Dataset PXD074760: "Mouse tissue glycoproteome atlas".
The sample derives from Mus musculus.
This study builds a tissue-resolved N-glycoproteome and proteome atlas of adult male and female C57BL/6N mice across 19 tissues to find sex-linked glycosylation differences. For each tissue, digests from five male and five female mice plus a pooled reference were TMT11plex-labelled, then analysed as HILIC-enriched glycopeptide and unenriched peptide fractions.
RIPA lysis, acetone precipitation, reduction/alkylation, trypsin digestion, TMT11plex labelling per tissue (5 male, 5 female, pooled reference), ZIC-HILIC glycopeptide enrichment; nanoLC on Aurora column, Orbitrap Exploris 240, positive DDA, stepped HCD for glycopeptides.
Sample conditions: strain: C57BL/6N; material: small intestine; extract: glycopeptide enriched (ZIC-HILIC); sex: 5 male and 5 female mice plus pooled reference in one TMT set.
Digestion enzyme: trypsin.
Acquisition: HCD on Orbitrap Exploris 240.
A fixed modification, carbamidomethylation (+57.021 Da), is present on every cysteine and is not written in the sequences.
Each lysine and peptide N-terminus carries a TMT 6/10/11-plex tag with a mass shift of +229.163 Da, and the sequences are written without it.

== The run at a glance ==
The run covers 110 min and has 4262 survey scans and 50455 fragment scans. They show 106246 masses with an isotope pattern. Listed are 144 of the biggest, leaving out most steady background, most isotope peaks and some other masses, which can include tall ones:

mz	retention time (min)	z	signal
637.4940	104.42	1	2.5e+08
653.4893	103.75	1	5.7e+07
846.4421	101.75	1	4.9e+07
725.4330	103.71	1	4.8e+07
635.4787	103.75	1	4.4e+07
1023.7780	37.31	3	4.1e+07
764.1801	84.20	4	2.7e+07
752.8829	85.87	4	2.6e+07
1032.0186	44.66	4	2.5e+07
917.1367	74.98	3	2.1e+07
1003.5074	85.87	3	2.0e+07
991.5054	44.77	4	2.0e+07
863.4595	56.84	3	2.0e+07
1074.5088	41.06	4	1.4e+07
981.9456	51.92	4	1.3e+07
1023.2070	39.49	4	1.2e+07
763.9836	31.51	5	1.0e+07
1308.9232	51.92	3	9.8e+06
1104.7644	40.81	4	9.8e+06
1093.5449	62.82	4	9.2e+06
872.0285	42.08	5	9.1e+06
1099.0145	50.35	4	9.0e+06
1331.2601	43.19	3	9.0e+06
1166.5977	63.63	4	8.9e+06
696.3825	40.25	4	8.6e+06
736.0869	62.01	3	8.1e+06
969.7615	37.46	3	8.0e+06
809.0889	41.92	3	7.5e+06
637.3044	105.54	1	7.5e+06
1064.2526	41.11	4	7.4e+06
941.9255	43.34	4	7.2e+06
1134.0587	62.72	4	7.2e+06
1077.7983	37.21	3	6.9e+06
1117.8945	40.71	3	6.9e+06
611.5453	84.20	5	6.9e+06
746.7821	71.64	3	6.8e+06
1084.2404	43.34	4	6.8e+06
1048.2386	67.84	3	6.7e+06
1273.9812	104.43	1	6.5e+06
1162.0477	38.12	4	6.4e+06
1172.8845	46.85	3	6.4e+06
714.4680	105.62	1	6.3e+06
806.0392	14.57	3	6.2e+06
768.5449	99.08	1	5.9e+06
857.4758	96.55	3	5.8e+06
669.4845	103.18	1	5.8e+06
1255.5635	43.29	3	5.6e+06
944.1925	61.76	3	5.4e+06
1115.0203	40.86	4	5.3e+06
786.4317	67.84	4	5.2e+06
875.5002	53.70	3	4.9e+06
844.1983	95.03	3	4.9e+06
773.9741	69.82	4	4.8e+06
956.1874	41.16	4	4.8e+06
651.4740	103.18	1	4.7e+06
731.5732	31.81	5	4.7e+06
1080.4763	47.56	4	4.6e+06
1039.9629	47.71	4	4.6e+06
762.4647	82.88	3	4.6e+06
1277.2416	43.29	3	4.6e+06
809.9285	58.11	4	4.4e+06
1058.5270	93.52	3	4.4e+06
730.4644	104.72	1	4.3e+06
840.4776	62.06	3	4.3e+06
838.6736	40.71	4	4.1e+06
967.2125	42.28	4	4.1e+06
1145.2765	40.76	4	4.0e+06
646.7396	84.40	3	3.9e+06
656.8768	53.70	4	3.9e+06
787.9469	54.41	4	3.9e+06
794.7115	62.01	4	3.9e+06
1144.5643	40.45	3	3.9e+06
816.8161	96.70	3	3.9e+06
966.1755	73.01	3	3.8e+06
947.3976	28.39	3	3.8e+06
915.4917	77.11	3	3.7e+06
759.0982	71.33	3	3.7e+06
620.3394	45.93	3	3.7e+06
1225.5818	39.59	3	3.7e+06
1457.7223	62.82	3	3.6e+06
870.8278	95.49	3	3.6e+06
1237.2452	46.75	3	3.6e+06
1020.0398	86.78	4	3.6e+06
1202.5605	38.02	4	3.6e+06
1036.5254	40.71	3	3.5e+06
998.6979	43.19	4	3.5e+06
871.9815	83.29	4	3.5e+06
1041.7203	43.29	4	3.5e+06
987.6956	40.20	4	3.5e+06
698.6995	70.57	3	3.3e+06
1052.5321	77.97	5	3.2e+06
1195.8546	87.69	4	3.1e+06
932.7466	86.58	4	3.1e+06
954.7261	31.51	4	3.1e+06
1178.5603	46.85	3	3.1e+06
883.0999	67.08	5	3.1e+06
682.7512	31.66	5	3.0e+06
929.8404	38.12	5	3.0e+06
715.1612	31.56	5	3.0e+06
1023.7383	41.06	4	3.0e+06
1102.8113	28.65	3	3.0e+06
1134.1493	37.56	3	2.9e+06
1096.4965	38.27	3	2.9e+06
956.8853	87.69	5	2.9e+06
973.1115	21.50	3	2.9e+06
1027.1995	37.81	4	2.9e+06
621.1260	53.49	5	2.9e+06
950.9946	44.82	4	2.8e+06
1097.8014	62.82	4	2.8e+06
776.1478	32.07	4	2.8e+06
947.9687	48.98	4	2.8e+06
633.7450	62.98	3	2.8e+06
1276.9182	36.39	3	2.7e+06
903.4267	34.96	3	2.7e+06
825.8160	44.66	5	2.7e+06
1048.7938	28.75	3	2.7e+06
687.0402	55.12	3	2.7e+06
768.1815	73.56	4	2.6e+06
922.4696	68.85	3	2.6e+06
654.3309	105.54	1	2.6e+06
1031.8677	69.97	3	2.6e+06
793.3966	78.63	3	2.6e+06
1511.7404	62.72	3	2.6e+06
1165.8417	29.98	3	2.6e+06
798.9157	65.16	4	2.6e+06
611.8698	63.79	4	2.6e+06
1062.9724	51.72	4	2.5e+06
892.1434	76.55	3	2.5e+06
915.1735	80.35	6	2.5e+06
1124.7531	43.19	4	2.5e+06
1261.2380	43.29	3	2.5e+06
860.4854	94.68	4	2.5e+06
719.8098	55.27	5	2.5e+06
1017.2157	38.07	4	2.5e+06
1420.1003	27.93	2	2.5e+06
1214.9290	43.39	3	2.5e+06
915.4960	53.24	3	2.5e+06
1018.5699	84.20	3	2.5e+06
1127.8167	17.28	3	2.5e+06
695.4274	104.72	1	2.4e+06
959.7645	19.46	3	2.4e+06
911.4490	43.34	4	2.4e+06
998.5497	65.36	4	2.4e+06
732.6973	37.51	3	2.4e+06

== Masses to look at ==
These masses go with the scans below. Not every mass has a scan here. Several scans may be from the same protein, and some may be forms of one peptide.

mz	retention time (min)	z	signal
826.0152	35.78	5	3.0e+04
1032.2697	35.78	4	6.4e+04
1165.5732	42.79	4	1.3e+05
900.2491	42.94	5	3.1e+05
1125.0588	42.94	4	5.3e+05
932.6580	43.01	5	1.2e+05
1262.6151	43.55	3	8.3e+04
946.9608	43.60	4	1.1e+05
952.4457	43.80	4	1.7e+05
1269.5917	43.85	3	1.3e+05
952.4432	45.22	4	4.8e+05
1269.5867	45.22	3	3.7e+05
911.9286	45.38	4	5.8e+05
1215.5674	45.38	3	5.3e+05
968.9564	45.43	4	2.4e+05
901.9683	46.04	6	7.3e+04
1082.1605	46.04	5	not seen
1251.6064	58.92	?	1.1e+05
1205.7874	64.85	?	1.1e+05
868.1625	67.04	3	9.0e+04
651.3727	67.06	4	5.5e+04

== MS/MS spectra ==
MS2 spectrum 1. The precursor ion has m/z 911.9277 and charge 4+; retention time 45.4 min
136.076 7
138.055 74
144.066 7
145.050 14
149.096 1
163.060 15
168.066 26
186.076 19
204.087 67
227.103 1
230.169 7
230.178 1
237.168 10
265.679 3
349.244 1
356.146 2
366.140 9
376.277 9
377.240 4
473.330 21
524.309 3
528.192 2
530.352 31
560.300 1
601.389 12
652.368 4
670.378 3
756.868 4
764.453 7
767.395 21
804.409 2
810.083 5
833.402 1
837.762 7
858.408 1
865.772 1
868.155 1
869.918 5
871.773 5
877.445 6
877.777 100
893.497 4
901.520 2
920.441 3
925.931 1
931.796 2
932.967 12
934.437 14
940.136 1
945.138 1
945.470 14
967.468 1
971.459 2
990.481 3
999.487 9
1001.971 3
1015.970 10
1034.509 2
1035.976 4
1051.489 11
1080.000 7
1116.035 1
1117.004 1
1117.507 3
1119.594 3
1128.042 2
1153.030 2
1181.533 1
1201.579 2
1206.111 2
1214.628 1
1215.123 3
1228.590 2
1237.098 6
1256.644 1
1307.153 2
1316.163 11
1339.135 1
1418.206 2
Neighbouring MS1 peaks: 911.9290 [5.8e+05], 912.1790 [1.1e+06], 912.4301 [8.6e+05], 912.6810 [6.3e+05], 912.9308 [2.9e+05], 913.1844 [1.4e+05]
Best candidate: FFQNGN(+1216.42)RTNPEEYAGPK as its M+1 isotope
Assignment confidence: high
Source protein: Protein disulfide-isomerase A2 (Pdia2, D3Z6P0)
Ions assigned:
376.277	y1
473.330	y2
237.168	y2^2
530.352	y3
265.679	y3^2
601.389	y4
764.453	y5
893.497	y6
1119.594	y8
560.300	y8^2
377.240	b1
524.309	b2
652.368	b3
920.441	b6-NH3
349.244	a1
138.055	HexNAc fragment
144.066	HexNAc fragment
168.066	HexNAc-2H2O
186.076	HexNAc-H2O
204.087	HexNAc
366.140	HexHexNAc
528.192	Hex2HexNAc
877.445	Y1^3
945.138	Y2^3
227.103	internal PE
356.146	internal PEE
136.076	immonium Y
230.169	tag ion
877.777	Y1^3+i
945.470	Y2^3+i

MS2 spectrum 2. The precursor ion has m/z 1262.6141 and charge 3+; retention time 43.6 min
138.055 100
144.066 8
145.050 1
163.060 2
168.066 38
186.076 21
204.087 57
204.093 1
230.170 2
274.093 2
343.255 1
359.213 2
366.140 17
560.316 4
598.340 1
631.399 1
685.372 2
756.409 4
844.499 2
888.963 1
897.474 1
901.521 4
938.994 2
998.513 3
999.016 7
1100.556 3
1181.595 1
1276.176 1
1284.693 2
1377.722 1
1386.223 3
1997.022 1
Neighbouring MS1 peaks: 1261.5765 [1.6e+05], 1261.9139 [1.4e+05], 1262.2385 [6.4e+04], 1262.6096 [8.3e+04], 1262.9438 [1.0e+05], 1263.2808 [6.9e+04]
Best candidate: EPAASAPEAQANSTLGPKEEL plus an N-glycan near 1216 Da; its composition is open, taking the precursor as the M+1 isotope peak
Assignment confidence: high
Source protein: Protein disulfide-isomerase A2 (Pdia2, D3Z6P0)
Ions assigned:
844.499	y5
901.521	y6
359.213	b1
598.340	b4
685.372	b5
756.409	b6
1181.595	b10
138.055	HexNAc fragment
144.066	HexNAc fragment
168.066	HexNAc-2H2O
186.076	HexNAc-H2O
204.087	HexNAc
366.140	HexHexNAc
1284.693	Y0^2
1386.223	Y1^2
230.170	tag ion

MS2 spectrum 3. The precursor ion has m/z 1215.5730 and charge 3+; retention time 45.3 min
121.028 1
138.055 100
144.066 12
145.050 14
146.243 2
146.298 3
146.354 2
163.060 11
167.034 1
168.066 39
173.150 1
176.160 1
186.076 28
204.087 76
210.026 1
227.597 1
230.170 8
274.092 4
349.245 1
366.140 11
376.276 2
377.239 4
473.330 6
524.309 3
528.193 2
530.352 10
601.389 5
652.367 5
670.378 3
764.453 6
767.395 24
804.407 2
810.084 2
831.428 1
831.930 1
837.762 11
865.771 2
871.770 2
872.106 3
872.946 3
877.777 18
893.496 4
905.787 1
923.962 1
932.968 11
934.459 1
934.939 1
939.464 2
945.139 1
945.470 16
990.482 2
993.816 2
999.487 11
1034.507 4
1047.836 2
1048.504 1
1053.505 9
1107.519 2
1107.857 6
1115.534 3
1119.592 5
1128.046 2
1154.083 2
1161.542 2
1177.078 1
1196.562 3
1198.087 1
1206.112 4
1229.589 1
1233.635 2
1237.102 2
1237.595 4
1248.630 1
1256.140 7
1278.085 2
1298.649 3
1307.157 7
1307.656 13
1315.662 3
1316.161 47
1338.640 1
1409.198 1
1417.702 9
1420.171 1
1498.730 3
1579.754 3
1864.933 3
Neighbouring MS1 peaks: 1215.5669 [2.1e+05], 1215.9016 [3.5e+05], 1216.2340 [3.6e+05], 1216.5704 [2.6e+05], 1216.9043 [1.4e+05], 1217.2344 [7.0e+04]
Best candidate: FFQNGNRTNPEEYAGPK with an N-glycan of about 1216 Da, composition not settled, taking the precursor as the M+1 isotope peak
Assignment confidence: high
Source protein: Protein disulfide-isomerase A2 (Pdia2, D3Z6P0)
Ions assigned:
376.276	y1
473.330	y2
530.352	y3
601.389	y4
764.453	y5
893.496	y6
1119.592	y8
1233.635	y9
831.428	y13^2
377.239	b1
524.309	b2
652.367	b3
349.245	a1
138.055	HexNAc fragment
144.066	HexNAc fragment
168.066	HexNAc-2H2O
186.076	HexNAc-H2O
204.087	HexNAc
366.140	HexHexNAc
528.193	Hex2HexNAc
945.139	Y2^3
1315.662	Y1^2
230.170	tag ion
831.930	y13^2+i

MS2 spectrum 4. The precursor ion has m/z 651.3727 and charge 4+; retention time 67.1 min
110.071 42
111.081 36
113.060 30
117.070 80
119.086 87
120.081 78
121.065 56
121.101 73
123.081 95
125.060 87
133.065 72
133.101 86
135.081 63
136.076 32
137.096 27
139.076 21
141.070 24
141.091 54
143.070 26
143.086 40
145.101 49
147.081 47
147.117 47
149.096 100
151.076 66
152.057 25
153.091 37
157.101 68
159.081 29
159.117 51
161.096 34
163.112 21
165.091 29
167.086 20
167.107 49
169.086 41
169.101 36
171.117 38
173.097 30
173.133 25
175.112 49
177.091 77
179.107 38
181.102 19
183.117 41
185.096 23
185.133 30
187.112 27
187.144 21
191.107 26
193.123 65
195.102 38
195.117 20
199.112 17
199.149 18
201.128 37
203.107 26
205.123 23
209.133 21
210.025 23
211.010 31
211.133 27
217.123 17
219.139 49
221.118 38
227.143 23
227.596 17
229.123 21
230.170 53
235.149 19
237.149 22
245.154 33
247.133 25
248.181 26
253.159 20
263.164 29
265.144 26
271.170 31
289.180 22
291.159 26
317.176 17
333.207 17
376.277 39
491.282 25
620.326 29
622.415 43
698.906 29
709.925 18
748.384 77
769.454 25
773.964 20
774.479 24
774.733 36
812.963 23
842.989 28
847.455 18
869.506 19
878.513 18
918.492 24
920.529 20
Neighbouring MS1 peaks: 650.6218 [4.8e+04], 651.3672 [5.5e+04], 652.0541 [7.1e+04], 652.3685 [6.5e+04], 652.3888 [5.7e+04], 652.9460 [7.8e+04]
Best candidate: NFEQVAFDETKNVFVK
Assignment confidence: high
Source protein: Protein disulfide-isomerase A2 (Pdia2, D3Z6P0)
Ions assigned:
376.277	y1
622.415	y3
769.454	y9^2
842.989	y10^2
878.513	y11^2
491.282	b2
620.326	b3
748.384	b4
847.455	b5
918.492	b6
869.506	y11-H2O^2
120.081	immonium F
230.170	tag ion

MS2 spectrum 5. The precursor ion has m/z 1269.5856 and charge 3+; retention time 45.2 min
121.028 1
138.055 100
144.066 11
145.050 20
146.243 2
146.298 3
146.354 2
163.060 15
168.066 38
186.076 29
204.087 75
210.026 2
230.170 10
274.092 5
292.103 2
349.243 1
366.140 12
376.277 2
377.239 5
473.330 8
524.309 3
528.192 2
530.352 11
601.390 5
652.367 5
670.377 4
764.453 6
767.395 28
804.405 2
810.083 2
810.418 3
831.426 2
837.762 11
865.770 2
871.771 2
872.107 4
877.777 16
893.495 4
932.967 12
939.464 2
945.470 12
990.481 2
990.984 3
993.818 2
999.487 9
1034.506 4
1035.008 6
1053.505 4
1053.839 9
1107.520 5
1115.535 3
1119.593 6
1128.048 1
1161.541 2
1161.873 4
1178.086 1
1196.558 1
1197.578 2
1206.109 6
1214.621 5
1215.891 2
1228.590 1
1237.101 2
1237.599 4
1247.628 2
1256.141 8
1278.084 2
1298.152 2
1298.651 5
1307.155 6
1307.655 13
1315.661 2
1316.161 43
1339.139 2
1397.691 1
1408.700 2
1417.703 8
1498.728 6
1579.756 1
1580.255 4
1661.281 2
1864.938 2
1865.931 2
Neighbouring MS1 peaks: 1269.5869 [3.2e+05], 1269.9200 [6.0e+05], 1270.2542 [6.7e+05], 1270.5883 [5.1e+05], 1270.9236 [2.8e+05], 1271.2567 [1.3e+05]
Best candidate: unidentified

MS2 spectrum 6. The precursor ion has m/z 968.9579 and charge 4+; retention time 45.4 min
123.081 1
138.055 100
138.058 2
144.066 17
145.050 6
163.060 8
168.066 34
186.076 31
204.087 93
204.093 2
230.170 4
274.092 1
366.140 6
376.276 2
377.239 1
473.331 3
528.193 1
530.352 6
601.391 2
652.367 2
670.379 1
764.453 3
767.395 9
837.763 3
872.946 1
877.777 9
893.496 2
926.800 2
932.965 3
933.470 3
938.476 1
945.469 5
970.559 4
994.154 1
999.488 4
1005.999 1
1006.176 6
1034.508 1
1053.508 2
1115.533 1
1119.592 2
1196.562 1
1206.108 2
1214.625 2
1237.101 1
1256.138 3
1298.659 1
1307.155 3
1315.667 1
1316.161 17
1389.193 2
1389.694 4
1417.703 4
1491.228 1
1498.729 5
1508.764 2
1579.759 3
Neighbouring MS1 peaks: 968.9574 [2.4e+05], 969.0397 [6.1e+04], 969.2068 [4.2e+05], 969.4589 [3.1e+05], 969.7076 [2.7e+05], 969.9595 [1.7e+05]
Best candidate: not identified

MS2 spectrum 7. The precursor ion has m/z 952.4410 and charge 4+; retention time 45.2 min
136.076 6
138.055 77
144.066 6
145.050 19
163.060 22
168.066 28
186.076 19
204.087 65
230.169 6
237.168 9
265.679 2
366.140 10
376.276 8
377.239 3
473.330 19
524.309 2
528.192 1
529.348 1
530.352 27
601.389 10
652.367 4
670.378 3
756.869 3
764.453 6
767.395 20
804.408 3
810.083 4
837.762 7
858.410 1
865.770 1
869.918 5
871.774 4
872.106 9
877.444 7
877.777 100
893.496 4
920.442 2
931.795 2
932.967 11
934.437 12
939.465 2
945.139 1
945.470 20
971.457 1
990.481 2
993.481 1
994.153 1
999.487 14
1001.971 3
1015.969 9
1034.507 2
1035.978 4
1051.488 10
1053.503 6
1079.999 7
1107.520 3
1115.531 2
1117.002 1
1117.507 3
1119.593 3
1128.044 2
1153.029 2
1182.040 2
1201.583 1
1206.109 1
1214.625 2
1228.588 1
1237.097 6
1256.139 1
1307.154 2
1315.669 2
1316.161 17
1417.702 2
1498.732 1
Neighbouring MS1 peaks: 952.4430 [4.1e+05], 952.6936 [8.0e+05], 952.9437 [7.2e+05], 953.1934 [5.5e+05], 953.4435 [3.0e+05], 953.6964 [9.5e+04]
Best candidate: FFQNGN(+1378.48)RTNPEEYAGPK as its M+1 isotope
Assignment confidence: high
Source protein: Protein disulfide-isomerase A2 (Pdia2, D3Z6P0)
Ions assigned:
376.276	y1
473.330	y2
237.168	y2^2
530.352	y3
265.679	y3^2
601.389	y4
764.453	y5
893.496	y6
1119.593	y8
377.239	b1
524.309	b2
652.367	b3
920.442	b6-NH3
138.055	HexNAc fragment
144.066	HexNAc fragment
168.066	HexNAc-2H2O
186.076	HexNAc-H2O
204.087	HexNAc
366.140	HexHexNAc
528.192	Hex2HexNAc
877.444	Y1^3
945.139	Y2^3
1315.669	Y1^2
136.076	immonium Y
230.169	tag ion
877.777	Y1^3+i
945.470	Y2^3+i
1316.161	Y1^2+i

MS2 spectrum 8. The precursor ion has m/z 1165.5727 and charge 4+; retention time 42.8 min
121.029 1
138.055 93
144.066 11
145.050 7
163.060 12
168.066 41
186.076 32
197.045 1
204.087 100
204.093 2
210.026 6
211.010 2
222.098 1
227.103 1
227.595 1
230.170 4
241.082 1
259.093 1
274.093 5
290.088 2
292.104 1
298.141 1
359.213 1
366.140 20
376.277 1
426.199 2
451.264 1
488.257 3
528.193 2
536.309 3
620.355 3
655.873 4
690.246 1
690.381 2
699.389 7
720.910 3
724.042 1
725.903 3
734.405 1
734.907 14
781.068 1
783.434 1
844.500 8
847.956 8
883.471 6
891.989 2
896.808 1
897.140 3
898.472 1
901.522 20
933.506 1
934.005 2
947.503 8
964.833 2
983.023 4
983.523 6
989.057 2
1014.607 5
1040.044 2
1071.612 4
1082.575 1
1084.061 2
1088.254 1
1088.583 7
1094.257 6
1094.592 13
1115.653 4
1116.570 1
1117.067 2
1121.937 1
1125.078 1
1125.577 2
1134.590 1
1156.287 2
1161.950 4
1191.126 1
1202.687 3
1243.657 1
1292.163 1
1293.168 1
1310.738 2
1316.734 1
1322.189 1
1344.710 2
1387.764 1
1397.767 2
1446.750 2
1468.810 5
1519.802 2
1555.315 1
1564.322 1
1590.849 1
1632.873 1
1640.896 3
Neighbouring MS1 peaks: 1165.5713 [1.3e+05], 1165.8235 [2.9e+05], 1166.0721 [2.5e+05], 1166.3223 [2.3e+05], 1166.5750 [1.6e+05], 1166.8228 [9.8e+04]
Best candidate: EEPKEPAASAPEAQANSTLGPKEEL plus an N-glycan near 1379 Da; its composition is open
Assignment confidence: high
Source protein: Protein disulfide-isomerase A2 (Pdia2, D3Z6P0)
Ions assigned:
844.500	y5
901.522	y6
451.264	y6^2
1014.607	y7
1115.653	y8
1202.687	y9
1316.734	y10
1387.764	y11
359.213	b1
488.257	b2
1071.612	b5
536.309	b5^2
620.355	b7^2
1310.738	b8
655.873	b8^2
1397.767	b9
699.389	b9^2
1468.810	b10
734.907	b10^2
783.434	b11^2
847.956	b12^2
883.471	b13^2
947.503	b14^2
983.023	b15^2
1040.044	b16^2
898.472	y15-NH3^2
690.381	b9-H2O^2
725.903	b10-H2O^2
1125.078	b18-H2O^2
1125.577	b18-NH3^2
138.055	HexNAc fragment
144.066	HexNAc fragment
168.066	HexNAc-2H2O
186.076	HexNAc-H2O
204.087	HexNAc
366.140	HexHexNAc
528.193	Hex2HexNAc
1094.257	Y0^3
1161.950	Y1^3
1640.896	Y0^2
227.103	internal EP
241.082	internal EE-H2O
259.093	internal EE
298.141	internal EPA
426.199	internal PEAQ
230.170	tag ion
983.523	b15^2+i
1094.592	Y0^3+i

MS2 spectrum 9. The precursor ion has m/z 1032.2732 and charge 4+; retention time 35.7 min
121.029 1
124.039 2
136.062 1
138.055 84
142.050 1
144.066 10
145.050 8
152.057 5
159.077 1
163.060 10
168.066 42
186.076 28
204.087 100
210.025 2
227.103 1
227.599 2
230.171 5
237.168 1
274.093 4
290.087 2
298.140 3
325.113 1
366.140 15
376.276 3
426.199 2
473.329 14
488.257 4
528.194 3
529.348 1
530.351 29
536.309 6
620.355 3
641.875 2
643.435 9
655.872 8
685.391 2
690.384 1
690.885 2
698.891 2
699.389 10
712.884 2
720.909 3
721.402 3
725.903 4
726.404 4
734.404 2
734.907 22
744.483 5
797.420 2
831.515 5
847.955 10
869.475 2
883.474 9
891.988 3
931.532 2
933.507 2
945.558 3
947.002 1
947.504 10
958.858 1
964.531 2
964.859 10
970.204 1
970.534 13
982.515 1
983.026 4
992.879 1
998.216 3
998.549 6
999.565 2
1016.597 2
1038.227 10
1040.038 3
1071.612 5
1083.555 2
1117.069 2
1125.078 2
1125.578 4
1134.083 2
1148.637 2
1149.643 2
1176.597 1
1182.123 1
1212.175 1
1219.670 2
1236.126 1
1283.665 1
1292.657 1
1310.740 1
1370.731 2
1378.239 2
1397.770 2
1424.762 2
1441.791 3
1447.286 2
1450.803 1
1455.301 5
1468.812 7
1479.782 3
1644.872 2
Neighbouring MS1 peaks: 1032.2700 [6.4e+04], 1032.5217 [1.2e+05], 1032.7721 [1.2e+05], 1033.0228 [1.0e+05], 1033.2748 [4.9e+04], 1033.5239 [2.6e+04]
Best candidate: EEPKEPAASAPEAQANSTLGPK, glycosylated (about 1216 Da of glycan, composition uncertain)
Assignment confidence: high
Source protein: Protein disulfide-isomerase A2 (Pdia2, D3Z6P0)
Ions assigned:
376.276	y1
473.329	y2
237.168	y2^2
530.351	y3
643.435	y4
744.483	y5
831.515	y6
945.558	y7
1016.597	y8
1441.791	y12
721.402	y12^2
488.257	b2
1071.612	b5
536.309	b5^2
620.355	b7^2
1310.740	b8
655.872	b8^2
1397.770	b9
699.389	b9^2
1468.812	b10
734.907	b10^2
847.955	b12^2
883.474	b13^2
947.504	b14^2
983.026	b15^2
1040.038	b16^2
1083.555	b17^2
1134.083	b18^2
999.565	y8-NH3
1424.762	y12-NH3
712.884	y12-NH3^2
690.384	b9-H2O^2
1450.803	b10-H2O
725.903	b10-H2O^2
1125.078	b18-H2O^2
1125.578	b18-NH3^2
1182.123	b19-NH3^2
138.055	HexNAc fragment
144.066	HexNAc fragment
168.066	HexNAc-2H2O
186.076	HexNAc-H2O
204.087	HexNAc
366.140	HexHexNAc
528.194	Hex2HexNAc
970.534	Y0^3
1038.227	Y1^3
1455.301	Y0^2
159.077	internal AS
227.103	internal EP
298.140	internal EPA
426.199	internal PEAQ
230.171	tag ion
690.885	b9-H2O^2+i
726.404	b10-H2O^2+i

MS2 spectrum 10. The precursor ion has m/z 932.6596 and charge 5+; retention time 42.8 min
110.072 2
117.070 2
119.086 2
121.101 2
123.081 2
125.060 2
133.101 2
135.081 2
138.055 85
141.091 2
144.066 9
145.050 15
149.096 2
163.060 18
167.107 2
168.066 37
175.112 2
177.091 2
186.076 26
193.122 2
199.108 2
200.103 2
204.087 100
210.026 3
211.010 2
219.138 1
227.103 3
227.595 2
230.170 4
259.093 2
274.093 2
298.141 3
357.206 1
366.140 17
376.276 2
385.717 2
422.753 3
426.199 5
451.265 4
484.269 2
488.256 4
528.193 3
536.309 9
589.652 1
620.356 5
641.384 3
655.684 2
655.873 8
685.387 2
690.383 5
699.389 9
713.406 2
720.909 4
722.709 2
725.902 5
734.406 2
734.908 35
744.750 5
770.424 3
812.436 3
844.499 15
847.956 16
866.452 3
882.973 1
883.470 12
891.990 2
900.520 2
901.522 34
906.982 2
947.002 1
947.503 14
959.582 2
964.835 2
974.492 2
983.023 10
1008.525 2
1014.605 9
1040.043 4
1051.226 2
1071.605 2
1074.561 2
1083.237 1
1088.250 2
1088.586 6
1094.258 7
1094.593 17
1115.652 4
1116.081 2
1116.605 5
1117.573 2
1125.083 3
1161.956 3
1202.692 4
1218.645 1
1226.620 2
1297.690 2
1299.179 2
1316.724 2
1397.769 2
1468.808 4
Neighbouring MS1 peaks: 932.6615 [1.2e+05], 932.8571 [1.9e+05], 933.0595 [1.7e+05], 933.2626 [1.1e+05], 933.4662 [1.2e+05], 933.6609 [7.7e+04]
Best candidate: EEPKEPAASAPEAQANSTLGPKEEL with an N-glycan of about 1379 Da, composition not settled
Assignment confidence: high
Source protein: Protein disulfide-isomerase A2 (Pdia2, D3Z6P0)
Ions assigned:
844.499	y5
422.753	y5^2
901.522	y6
451.265	y6^2
1014.605	y7
1115.652	y8
1202.692	y9
1316.724	y10
906.982	y15^2
488.256	b2
1071.605	b5
536.309	b5^2
620.356	b7^2
655.873	b8^2
1397.769	b9
699.389	b9^2
1468.808	b10
734.908	b10^2
847.956	b12^2
883.470	b13^2
947.503	b14^2
983.023	b15^2
1040.043	b16^2
685.387	y11-H2O^2
690.383	b9-H2O^2
725.902	b10-H2O^2
1074.561	b17-H2O^2
1125.083	b18-H2O^2
138.055	HexNAc fragment
144.066	HexNAc fragment
168.066	HexNAc-2H2O
186.076	HexNAc-H2O
204.087	HexNAc
366.140	HexHexNAc
528.193	Hex2HexNAc
1094.258	Y0^3
1161.956	Y1^3
199.108	internal EP-CO
200.103	internal AQ
227.103	internal EP
259.093	internal EE
298.141	internal EPA
426.199	internal PEAQ
641.384	internal GPKE
713.406	internal EPKE
230.170	tag ion
1094.593	Y0^3+i

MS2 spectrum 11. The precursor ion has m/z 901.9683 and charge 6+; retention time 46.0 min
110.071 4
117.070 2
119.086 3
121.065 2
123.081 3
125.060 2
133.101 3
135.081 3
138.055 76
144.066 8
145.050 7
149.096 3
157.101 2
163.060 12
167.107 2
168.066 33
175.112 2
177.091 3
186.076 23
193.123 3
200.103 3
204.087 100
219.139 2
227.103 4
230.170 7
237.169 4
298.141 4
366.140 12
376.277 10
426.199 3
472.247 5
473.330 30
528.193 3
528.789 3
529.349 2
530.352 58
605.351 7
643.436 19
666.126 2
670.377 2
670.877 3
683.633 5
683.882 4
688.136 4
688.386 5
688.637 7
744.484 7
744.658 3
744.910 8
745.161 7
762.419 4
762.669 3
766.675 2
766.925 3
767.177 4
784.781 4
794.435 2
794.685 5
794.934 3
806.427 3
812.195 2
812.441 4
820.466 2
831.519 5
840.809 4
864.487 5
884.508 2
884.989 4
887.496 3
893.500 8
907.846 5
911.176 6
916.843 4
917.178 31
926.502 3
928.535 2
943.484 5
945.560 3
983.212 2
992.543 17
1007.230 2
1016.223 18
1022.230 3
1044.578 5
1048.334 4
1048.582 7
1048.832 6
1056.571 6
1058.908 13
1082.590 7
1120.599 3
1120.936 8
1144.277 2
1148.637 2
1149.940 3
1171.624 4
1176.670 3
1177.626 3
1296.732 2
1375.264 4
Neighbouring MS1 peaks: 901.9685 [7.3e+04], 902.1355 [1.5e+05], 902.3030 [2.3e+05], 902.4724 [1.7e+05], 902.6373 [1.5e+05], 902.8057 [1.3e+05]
Best candidate: no reliable match

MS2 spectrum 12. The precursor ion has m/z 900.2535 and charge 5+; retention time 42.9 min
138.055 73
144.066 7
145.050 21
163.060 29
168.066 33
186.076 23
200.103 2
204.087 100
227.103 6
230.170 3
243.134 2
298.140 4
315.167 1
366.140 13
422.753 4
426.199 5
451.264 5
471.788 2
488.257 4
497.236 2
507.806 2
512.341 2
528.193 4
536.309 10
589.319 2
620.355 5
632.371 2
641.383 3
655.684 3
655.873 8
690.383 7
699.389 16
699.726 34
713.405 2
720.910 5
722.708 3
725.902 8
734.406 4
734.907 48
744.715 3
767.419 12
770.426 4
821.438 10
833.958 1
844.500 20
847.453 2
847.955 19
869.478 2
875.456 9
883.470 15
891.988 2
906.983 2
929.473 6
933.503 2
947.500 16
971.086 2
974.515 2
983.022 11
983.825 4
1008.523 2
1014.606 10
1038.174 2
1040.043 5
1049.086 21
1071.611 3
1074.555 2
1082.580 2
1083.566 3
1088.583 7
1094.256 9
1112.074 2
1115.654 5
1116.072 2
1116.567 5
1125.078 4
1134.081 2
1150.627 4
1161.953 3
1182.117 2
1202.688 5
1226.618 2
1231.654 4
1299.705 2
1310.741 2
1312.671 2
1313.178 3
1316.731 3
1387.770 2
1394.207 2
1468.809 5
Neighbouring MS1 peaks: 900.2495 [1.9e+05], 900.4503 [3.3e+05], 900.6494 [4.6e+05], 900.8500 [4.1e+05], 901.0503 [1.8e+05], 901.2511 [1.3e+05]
Best candidate: EEPKEPAASAPEAQANSTLGPKEEL carrying about 1216 Da of N-glycan of unsettled composition
Assignment confidence: high
Source protein: Protein disulfide-isomerase A2 (Pdia2, D3Z6P0)
Ions assigned:
844.500	y5
422.753	y5^2
451.264	y6^2
1014.606	y7
507.806	y7^2
1115.654	y8
1202.688	y9
1316.731	y10
1387.770	y11
906.983	y15^2
488.257	b2
471.788	b4^2
1071.611	b5
536.309	b5^2
620.355	b7^2
1310.741	b8
655.873	b8^2
699.389	b9^2
1468.809	b10
734.907	b10^2
847.955	b12^2
883.470	b13^2
947.500	b14^2
983.022	b15^2
1040.043	b16^2
1083.566	b17^2
1134.081	b18^2
243.134	y2-H2O
1299.705	y10-NH3
933.503	y16-H2O^2
690.383	b9-H2O^2
725.902	b10-H2O^2
974.515	b15-NH3^2
1074.555	b17-H2O^2
1125.078	b18-H2O^2
1182.117	b19-NH3^2
138.055	HexNAc fragment
144.066	HexNAc fragment
168.066	HexNAc-2H2O
186.076	HexNAc-H2O
204.087	HexNAc
366.140	HexHexNAc
528.193	Hex2HexNAc
1094.256	Y0^3
1161.953	Y1^3
200.103	internal AQ
227.103	internal EP
298.140	internal EPA
426.199	internal PEAQ
497.236	internal PEAQA
512.341	internal GPK
641.383	internal GPKE
713.405	internal EPKE
230.170	tag ion

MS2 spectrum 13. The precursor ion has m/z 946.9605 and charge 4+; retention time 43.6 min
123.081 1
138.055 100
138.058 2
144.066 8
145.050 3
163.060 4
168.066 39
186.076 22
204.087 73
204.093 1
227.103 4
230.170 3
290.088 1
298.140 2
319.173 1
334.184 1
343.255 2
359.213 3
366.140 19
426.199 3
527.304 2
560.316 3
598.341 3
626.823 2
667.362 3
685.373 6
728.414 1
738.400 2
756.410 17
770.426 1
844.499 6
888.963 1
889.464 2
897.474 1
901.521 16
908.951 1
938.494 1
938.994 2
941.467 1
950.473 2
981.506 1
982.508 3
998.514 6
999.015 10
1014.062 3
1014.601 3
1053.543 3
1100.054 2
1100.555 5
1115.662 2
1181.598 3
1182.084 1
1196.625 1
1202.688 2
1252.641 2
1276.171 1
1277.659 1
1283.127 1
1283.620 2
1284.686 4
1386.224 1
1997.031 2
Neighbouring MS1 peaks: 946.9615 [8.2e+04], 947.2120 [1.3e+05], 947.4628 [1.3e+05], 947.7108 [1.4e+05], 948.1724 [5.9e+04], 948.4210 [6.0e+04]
Best candidate: EPAASAPEAQANSTLGPKEEL, glycosylated (about 1216 Da of glycan, composition uncertain)
Assignment confidence: high
Source protein: Protein disulfide-isomerase A2 (Pdia2, D3Z6P0)
Ions assigned:
844.499	y5
901.521	y6
1014.601	y7
1115.662	y8
1202.688	y9
359.213	b1
527.304	b3
598.341	b4
685.373	b5
756.410	b6
982.508	b8
1053.543	b9
1181.598	b10
1252.641	b11
667.362	b5-H2O
738.400	b6-H2O
728.414	a6
138.055	HexNAc fragment
144.066	HexNAc fragment
168.066	HexNAc-2H2O
186.076	HexNAc-H2O
204.087	HexNAc
366.140	HexHexNAc
1284.686	Y0^2
1386.224	Y1^2
227.103	internal PE
298.140	internal APE
426.199	internal PEAQ
230.170	tag ion

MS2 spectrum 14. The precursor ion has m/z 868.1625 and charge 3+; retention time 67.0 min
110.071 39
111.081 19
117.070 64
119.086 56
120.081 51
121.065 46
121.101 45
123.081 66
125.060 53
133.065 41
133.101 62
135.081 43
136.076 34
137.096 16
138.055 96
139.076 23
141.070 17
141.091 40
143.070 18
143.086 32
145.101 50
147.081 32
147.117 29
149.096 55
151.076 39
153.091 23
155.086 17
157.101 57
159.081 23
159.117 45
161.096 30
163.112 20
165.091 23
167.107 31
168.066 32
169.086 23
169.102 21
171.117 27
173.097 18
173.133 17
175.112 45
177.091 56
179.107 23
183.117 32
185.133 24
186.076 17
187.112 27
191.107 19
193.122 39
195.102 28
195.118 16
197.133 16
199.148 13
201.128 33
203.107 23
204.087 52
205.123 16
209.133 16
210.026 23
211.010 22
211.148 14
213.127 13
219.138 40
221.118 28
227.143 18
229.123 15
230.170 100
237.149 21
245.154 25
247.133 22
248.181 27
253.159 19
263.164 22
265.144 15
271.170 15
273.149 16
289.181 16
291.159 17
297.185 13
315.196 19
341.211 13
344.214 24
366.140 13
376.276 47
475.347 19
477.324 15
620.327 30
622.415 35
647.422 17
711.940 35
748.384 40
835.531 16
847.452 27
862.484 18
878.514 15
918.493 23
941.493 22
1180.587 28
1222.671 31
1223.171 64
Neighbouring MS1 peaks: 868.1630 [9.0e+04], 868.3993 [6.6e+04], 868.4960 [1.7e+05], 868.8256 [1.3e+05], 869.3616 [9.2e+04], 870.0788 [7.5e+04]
Same neutral mass as scan 4, in a different charge state and at about the same time. The peaks in common include that scan's b3, b4, b5, b6, y1, y3 and y11^2.
Best candidate: NFEQVAFDETKNVFVK
Assignment confidence: high
Source protein: Protein disulfide-isomerase A2 (Pdia2, D3Z6P0)
Ions assigned:
376.276	y1
475.347	y2
622.415	y3
835.531	y5
647.422	y7^2
711.940	y8^2
878.514	y11^2
344.214	b1
620.327	b3
748.384	b4
847.452	b5
918.493	b6
1180.587	b8
941.493	b12^2
862.484	precursor-NH3^3
120.081	immonium F
230.170	tag ion

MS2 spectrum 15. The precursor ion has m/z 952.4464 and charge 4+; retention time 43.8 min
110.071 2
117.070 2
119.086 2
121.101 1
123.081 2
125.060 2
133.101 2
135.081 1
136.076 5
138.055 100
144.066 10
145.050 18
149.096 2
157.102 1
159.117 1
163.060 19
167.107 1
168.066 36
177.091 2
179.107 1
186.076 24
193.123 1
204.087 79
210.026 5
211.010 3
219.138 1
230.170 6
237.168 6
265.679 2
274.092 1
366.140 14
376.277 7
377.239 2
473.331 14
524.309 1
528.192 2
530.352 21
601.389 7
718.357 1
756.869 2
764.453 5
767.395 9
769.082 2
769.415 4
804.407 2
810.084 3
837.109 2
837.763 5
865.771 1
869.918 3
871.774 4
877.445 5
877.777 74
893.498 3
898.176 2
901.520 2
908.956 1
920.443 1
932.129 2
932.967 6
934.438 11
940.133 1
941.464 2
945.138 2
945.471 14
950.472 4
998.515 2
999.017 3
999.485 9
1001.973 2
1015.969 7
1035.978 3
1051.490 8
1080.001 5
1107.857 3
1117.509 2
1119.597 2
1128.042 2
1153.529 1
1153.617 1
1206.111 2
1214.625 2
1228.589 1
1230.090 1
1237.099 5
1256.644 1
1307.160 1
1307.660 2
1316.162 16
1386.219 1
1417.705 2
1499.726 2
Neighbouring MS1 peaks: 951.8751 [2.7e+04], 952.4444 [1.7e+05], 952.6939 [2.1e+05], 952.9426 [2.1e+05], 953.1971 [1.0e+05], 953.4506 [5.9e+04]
Best candidate: FFQNGNRTNPEEYAGPK carrying about 1379 Da of N-glycan of unsettled composition, taking the precursor as the M+1 isotope peak
Assignment confidence: high
Source protein: Protein disulfide-isomerase A2 (Pdia2, D3Z6P0)
Ions assigned:
376.277	y1
473.331	y2
237.168	y2^2
530.352	y3
265.679	y3^2
601.389	y4
764.453	y5
893.498	y6
1119.597	y8
377.239	b1
524.309	b2
920.443	b6-NH3
138.055	HexNAc fragment
144.066	HexNAc fragment
168.066	HexNAc-2H2O
186.076	HexNAc-H2O
204.087	HexNAc
366.140	HexHexNAc
528.192	Hex2HexNAc
877.445	Y1^3
945.138	Y2^3
136.076	immonium Y
230.170	tag ion

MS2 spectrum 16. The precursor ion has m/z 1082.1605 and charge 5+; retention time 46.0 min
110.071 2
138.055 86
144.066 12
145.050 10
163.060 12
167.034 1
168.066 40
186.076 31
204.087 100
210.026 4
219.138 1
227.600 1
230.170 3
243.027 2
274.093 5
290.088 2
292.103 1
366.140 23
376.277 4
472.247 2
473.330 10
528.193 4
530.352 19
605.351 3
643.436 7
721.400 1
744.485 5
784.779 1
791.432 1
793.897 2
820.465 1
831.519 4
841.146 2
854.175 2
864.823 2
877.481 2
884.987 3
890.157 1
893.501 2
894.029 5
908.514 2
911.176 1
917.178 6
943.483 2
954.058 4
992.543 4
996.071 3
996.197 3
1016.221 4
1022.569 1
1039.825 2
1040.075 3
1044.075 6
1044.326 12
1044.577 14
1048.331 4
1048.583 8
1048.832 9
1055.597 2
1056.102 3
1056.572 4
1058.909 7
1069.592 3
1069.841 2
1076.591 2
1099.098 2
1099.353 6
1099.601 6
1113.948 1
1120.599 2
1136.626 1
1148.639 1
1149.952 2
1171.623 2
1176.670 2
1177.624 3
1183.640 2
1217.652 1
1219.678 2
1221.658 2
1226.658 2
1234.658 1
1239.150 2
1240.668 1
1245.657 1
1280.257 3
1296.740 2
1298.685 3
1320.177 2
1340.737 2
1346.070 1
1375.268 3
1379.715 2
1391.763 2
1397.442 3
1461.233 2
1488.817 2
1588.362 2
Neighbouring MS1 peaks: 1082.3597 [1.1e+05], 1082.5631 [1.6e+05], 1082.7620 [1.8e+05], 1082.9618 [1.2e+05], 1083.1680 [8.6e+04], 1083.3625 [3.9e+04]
Best candidate: FLDSGGHLPKEEPKEPAASAPEAQANSTLGPK with an N-glycan of about 1216 Da, composition not settled
Assignment confidence: high
Source protein: Protein disulfide-isomerase A2 (Pdia2, D3Z6P0)
Ions assigned:
376.277	y1
473.330	y2
530.352	y3
643.436	y4
744.485	y5
831.519	y6
721.400	y12^2
605.351	b3
943.483	b7
472.247	b7^2
1056.572	b8
820.465	b11^2
884.987	b12^2
1176.670	b15^2
784.779	b15^3
893.501	b19^3
1375.268	b20^2
917.178	b20^3
992.543	b22^3
1016.221	b23^3
1058.909	b24^3
1120.599	b26^3
791.432	y14-H2O^2
138.055	HexNAc fragment
144.066	HexNAc fragment
168.066	HexNAc-2H2O
186.076	HexNAc-H2O
204.087	HexNAc
366.140	HexHexNAc
528.193	Hex2HexNAc
1048.331	Y0^4
1099.098	Y1^4
1397.442	Y0^3
110.071	immonium H
230.170	tag ion
1048.583	Y0^4+i
1048.832	Y0^4+2i
1099.353	Y1^4+i
1099.601	Y1^4+2i

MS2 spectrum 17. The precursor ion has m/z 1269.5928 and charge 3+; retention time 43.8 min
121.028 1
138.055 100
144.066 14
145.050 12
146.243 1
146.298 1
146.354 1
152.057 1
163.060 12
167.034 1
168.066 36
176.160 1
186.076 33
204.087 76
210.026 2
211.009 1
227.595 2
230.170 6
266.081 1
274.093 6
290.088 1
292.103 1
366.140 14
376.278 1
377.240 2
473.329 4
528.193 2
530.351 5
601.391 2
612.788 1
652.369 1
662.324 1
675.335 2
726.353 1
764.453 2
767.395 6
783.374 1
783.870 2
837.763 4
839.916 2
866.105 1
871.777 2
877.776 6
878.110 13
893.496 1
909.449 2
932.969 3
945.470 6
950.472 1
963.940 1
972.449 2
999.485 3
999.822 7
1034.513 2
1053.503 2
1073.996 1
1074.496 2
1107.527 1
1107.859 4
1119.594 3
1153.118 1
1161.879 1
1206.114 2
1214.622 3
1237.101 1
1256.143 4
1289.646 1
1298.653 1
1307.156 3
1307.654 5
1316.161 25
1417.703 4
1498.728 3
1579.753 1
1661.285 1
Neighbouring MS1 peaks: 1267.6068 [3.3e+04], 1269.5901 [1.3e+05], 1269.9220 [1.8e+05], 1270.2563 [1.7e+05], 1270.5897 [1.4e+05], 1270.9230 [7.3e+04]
Best candidate: no reliable match

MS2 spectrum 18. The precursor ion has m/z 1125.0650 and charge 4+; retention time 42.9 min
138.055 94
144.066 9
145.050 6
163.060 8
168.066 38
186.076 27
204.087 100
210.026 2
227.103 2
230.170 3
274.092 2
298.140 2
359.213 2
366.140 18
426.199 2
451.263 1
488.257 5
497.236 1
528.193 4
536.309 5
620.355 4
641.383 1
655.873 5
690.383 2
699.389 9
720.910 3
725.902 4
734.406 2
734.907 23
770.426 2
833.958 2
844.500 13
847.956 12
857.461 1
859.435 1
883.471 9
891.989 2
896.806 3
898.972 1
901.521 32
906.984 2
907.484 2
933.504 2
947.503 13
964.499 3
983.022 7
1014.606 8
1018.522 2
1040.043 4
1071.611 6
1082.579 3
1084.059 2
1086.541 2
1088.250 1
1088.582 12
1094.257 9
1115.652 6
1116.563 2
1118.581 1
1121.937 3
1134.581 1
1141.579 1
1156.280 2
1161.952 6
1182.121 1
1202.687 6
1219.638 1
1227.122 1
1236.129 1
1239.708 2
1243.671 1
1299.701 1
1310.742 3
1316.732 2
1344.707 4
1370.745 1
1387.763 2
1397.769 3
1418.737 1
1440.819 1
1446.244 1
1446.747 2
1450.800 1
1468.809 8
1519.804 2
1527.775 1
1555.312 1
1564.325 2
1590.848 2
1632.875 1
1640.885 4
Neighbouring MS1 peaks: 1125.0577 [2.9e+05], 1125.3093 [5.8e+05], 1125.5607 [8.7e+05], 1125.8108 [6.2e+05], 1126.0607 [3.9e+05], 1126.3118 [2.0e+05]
Best candidate: EEPKEPAASAPEAQANSTLGPKEEL, glycosylated (about 1216 Da of glycan, composition uncertain)
Assignment confidence: high
Source protein: Protein disulfide-isomerase A2 (Pdia2, D3Z6P0)
Ions assigned:
844.500	y5
901.521	y6
451.263	y6^2
1014.606	y7
1115.652	y8
1202.687	y9
1316.732	y10
1387.763	y11
906.984	y15^2
359.213	b1
488.257	b2
1071.611	b5
536.309	b5^2
1239.708	b7
620.355	b7^2
1310.742	b8
655.873	b8^2
1397.769	b9
699.389	b9^2
1468.809	b10
734.907	b10^2
847.956	b12^2
883.471	b13^2
947.503	b14^2
983.022	b15^2
1040.043	b16^2
1299.701	y10-NH3
1370.745	y11-NH3
933.504	y16-H2O^2
690.383	b9-H2O^2
1450.800	b10-H2O
725.902	b10-H2O^2
1182.121	b19-NH3^2
1440.819	a10
138.055	HexNAc fragment
144.066	HexNAc fragment
168.066	HexNAc-2H2O
186.076	HexNAc-H2O
204.087	HexNAc
366.140	HexHexNAc
528.193	Hex2HexNAc
1094.257	Y0^3
1161.952	Y1^3
1640.885	Y0^2
227.103	internal EP
298.140	internal EPA
426.199	internal PEAQ
497.236	internal PEAQA
641.383	internal GPKE
230.170	tag ion
907.484	y15^2+i

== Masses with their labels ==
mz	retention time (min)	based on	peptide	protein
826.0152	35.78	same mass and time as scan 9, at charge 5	EEPKEPAASAPEAQANSTLGPK with an N-glycan of about 1216 Da, composition not settled	Pdia2
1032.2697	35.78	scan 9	EEPKEPAASAPEAQANSTLGPK plus an N-glycan near 1216 Da; its composition is open	Pdia2
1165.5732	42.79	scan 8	EEPKEPAASAPEAQANSTLGPKEEL carrying about 1379 Da of N-glycan of unsettled composition	Pdia2
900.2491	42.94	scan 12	EEPKEPAASAPEAQANSTLGPKEEL plus an N-glycan near 1216 Da; its composition is open	Pdia2
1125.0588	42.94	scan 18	EEPKEPAASAPEAQANSTLGPKEEL with an N-glycan of about 1216 Da, composition not settled	Pdia2
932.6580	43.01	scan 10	EEPKEPAASAPEAQANSTLGPKEEL with an N-glycan of about 1379 Da, composition not settled	Pdia2
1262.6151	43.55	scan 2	EPAASAPEAQANSTLGPKEEL carrying about 1216 Da of N-glycan of unsettled composition, taking the precursor as the M+1 isotope peak	Pdia2
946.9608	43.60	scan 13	EPAASAPEAQANSTLGPKEEL with an N-glycan of about 1216 Da, composition not settled	Pdia2
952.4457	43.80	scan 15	FFQNGNRTNPEEYAGPK plus an N-glycan near 1379 Da; its composition is open, taking the precursor as the M+1 isotope peak	Pdia2
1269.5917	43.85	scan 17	unknown	-
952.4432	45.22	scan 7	FFQNGN(+1378.48)RTNPEEYAGPK as its M+1 isotope	Pdia2
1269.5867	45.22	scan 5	unknown	-
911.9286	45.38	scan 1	FFQNGN(+1216.42)RTNPEEYAGPK as its M+1 isotope	Pdia2
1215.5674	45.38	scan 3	FFQNGNRTNPEEYAGPK plus an N-glycan near 1216 Da; its composition is open, taking the precursor as the M+1 isotope peak	Pdia2
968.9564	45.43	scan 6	unknown	-
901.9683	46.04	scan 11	unknown	-
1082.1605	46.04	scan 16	FLDSGGHLPKEEPKEPAASAPEAQANSTLGPK carrying about 1216 Da of N-glycan of unsettled composition	Pdia2
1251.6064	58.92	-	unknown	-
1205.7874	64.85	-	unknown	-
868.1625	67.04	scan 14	NFEQVAFDETKNVFVK	Pdia2
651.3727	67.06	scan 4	NFEQVAFDETKNVFVK	Pdia2

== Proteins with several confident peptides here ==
- Scans 1, 2, 3, 4, 7, 8, 9, 10, 12, 13, 14, 15, 16 and 18: 6 peptides of Protein disulfide-isomerase A2 (Pdia2, D3Z6P0). These scans cover residues 125-141, 400-415 and 493-527 of its 527 residues.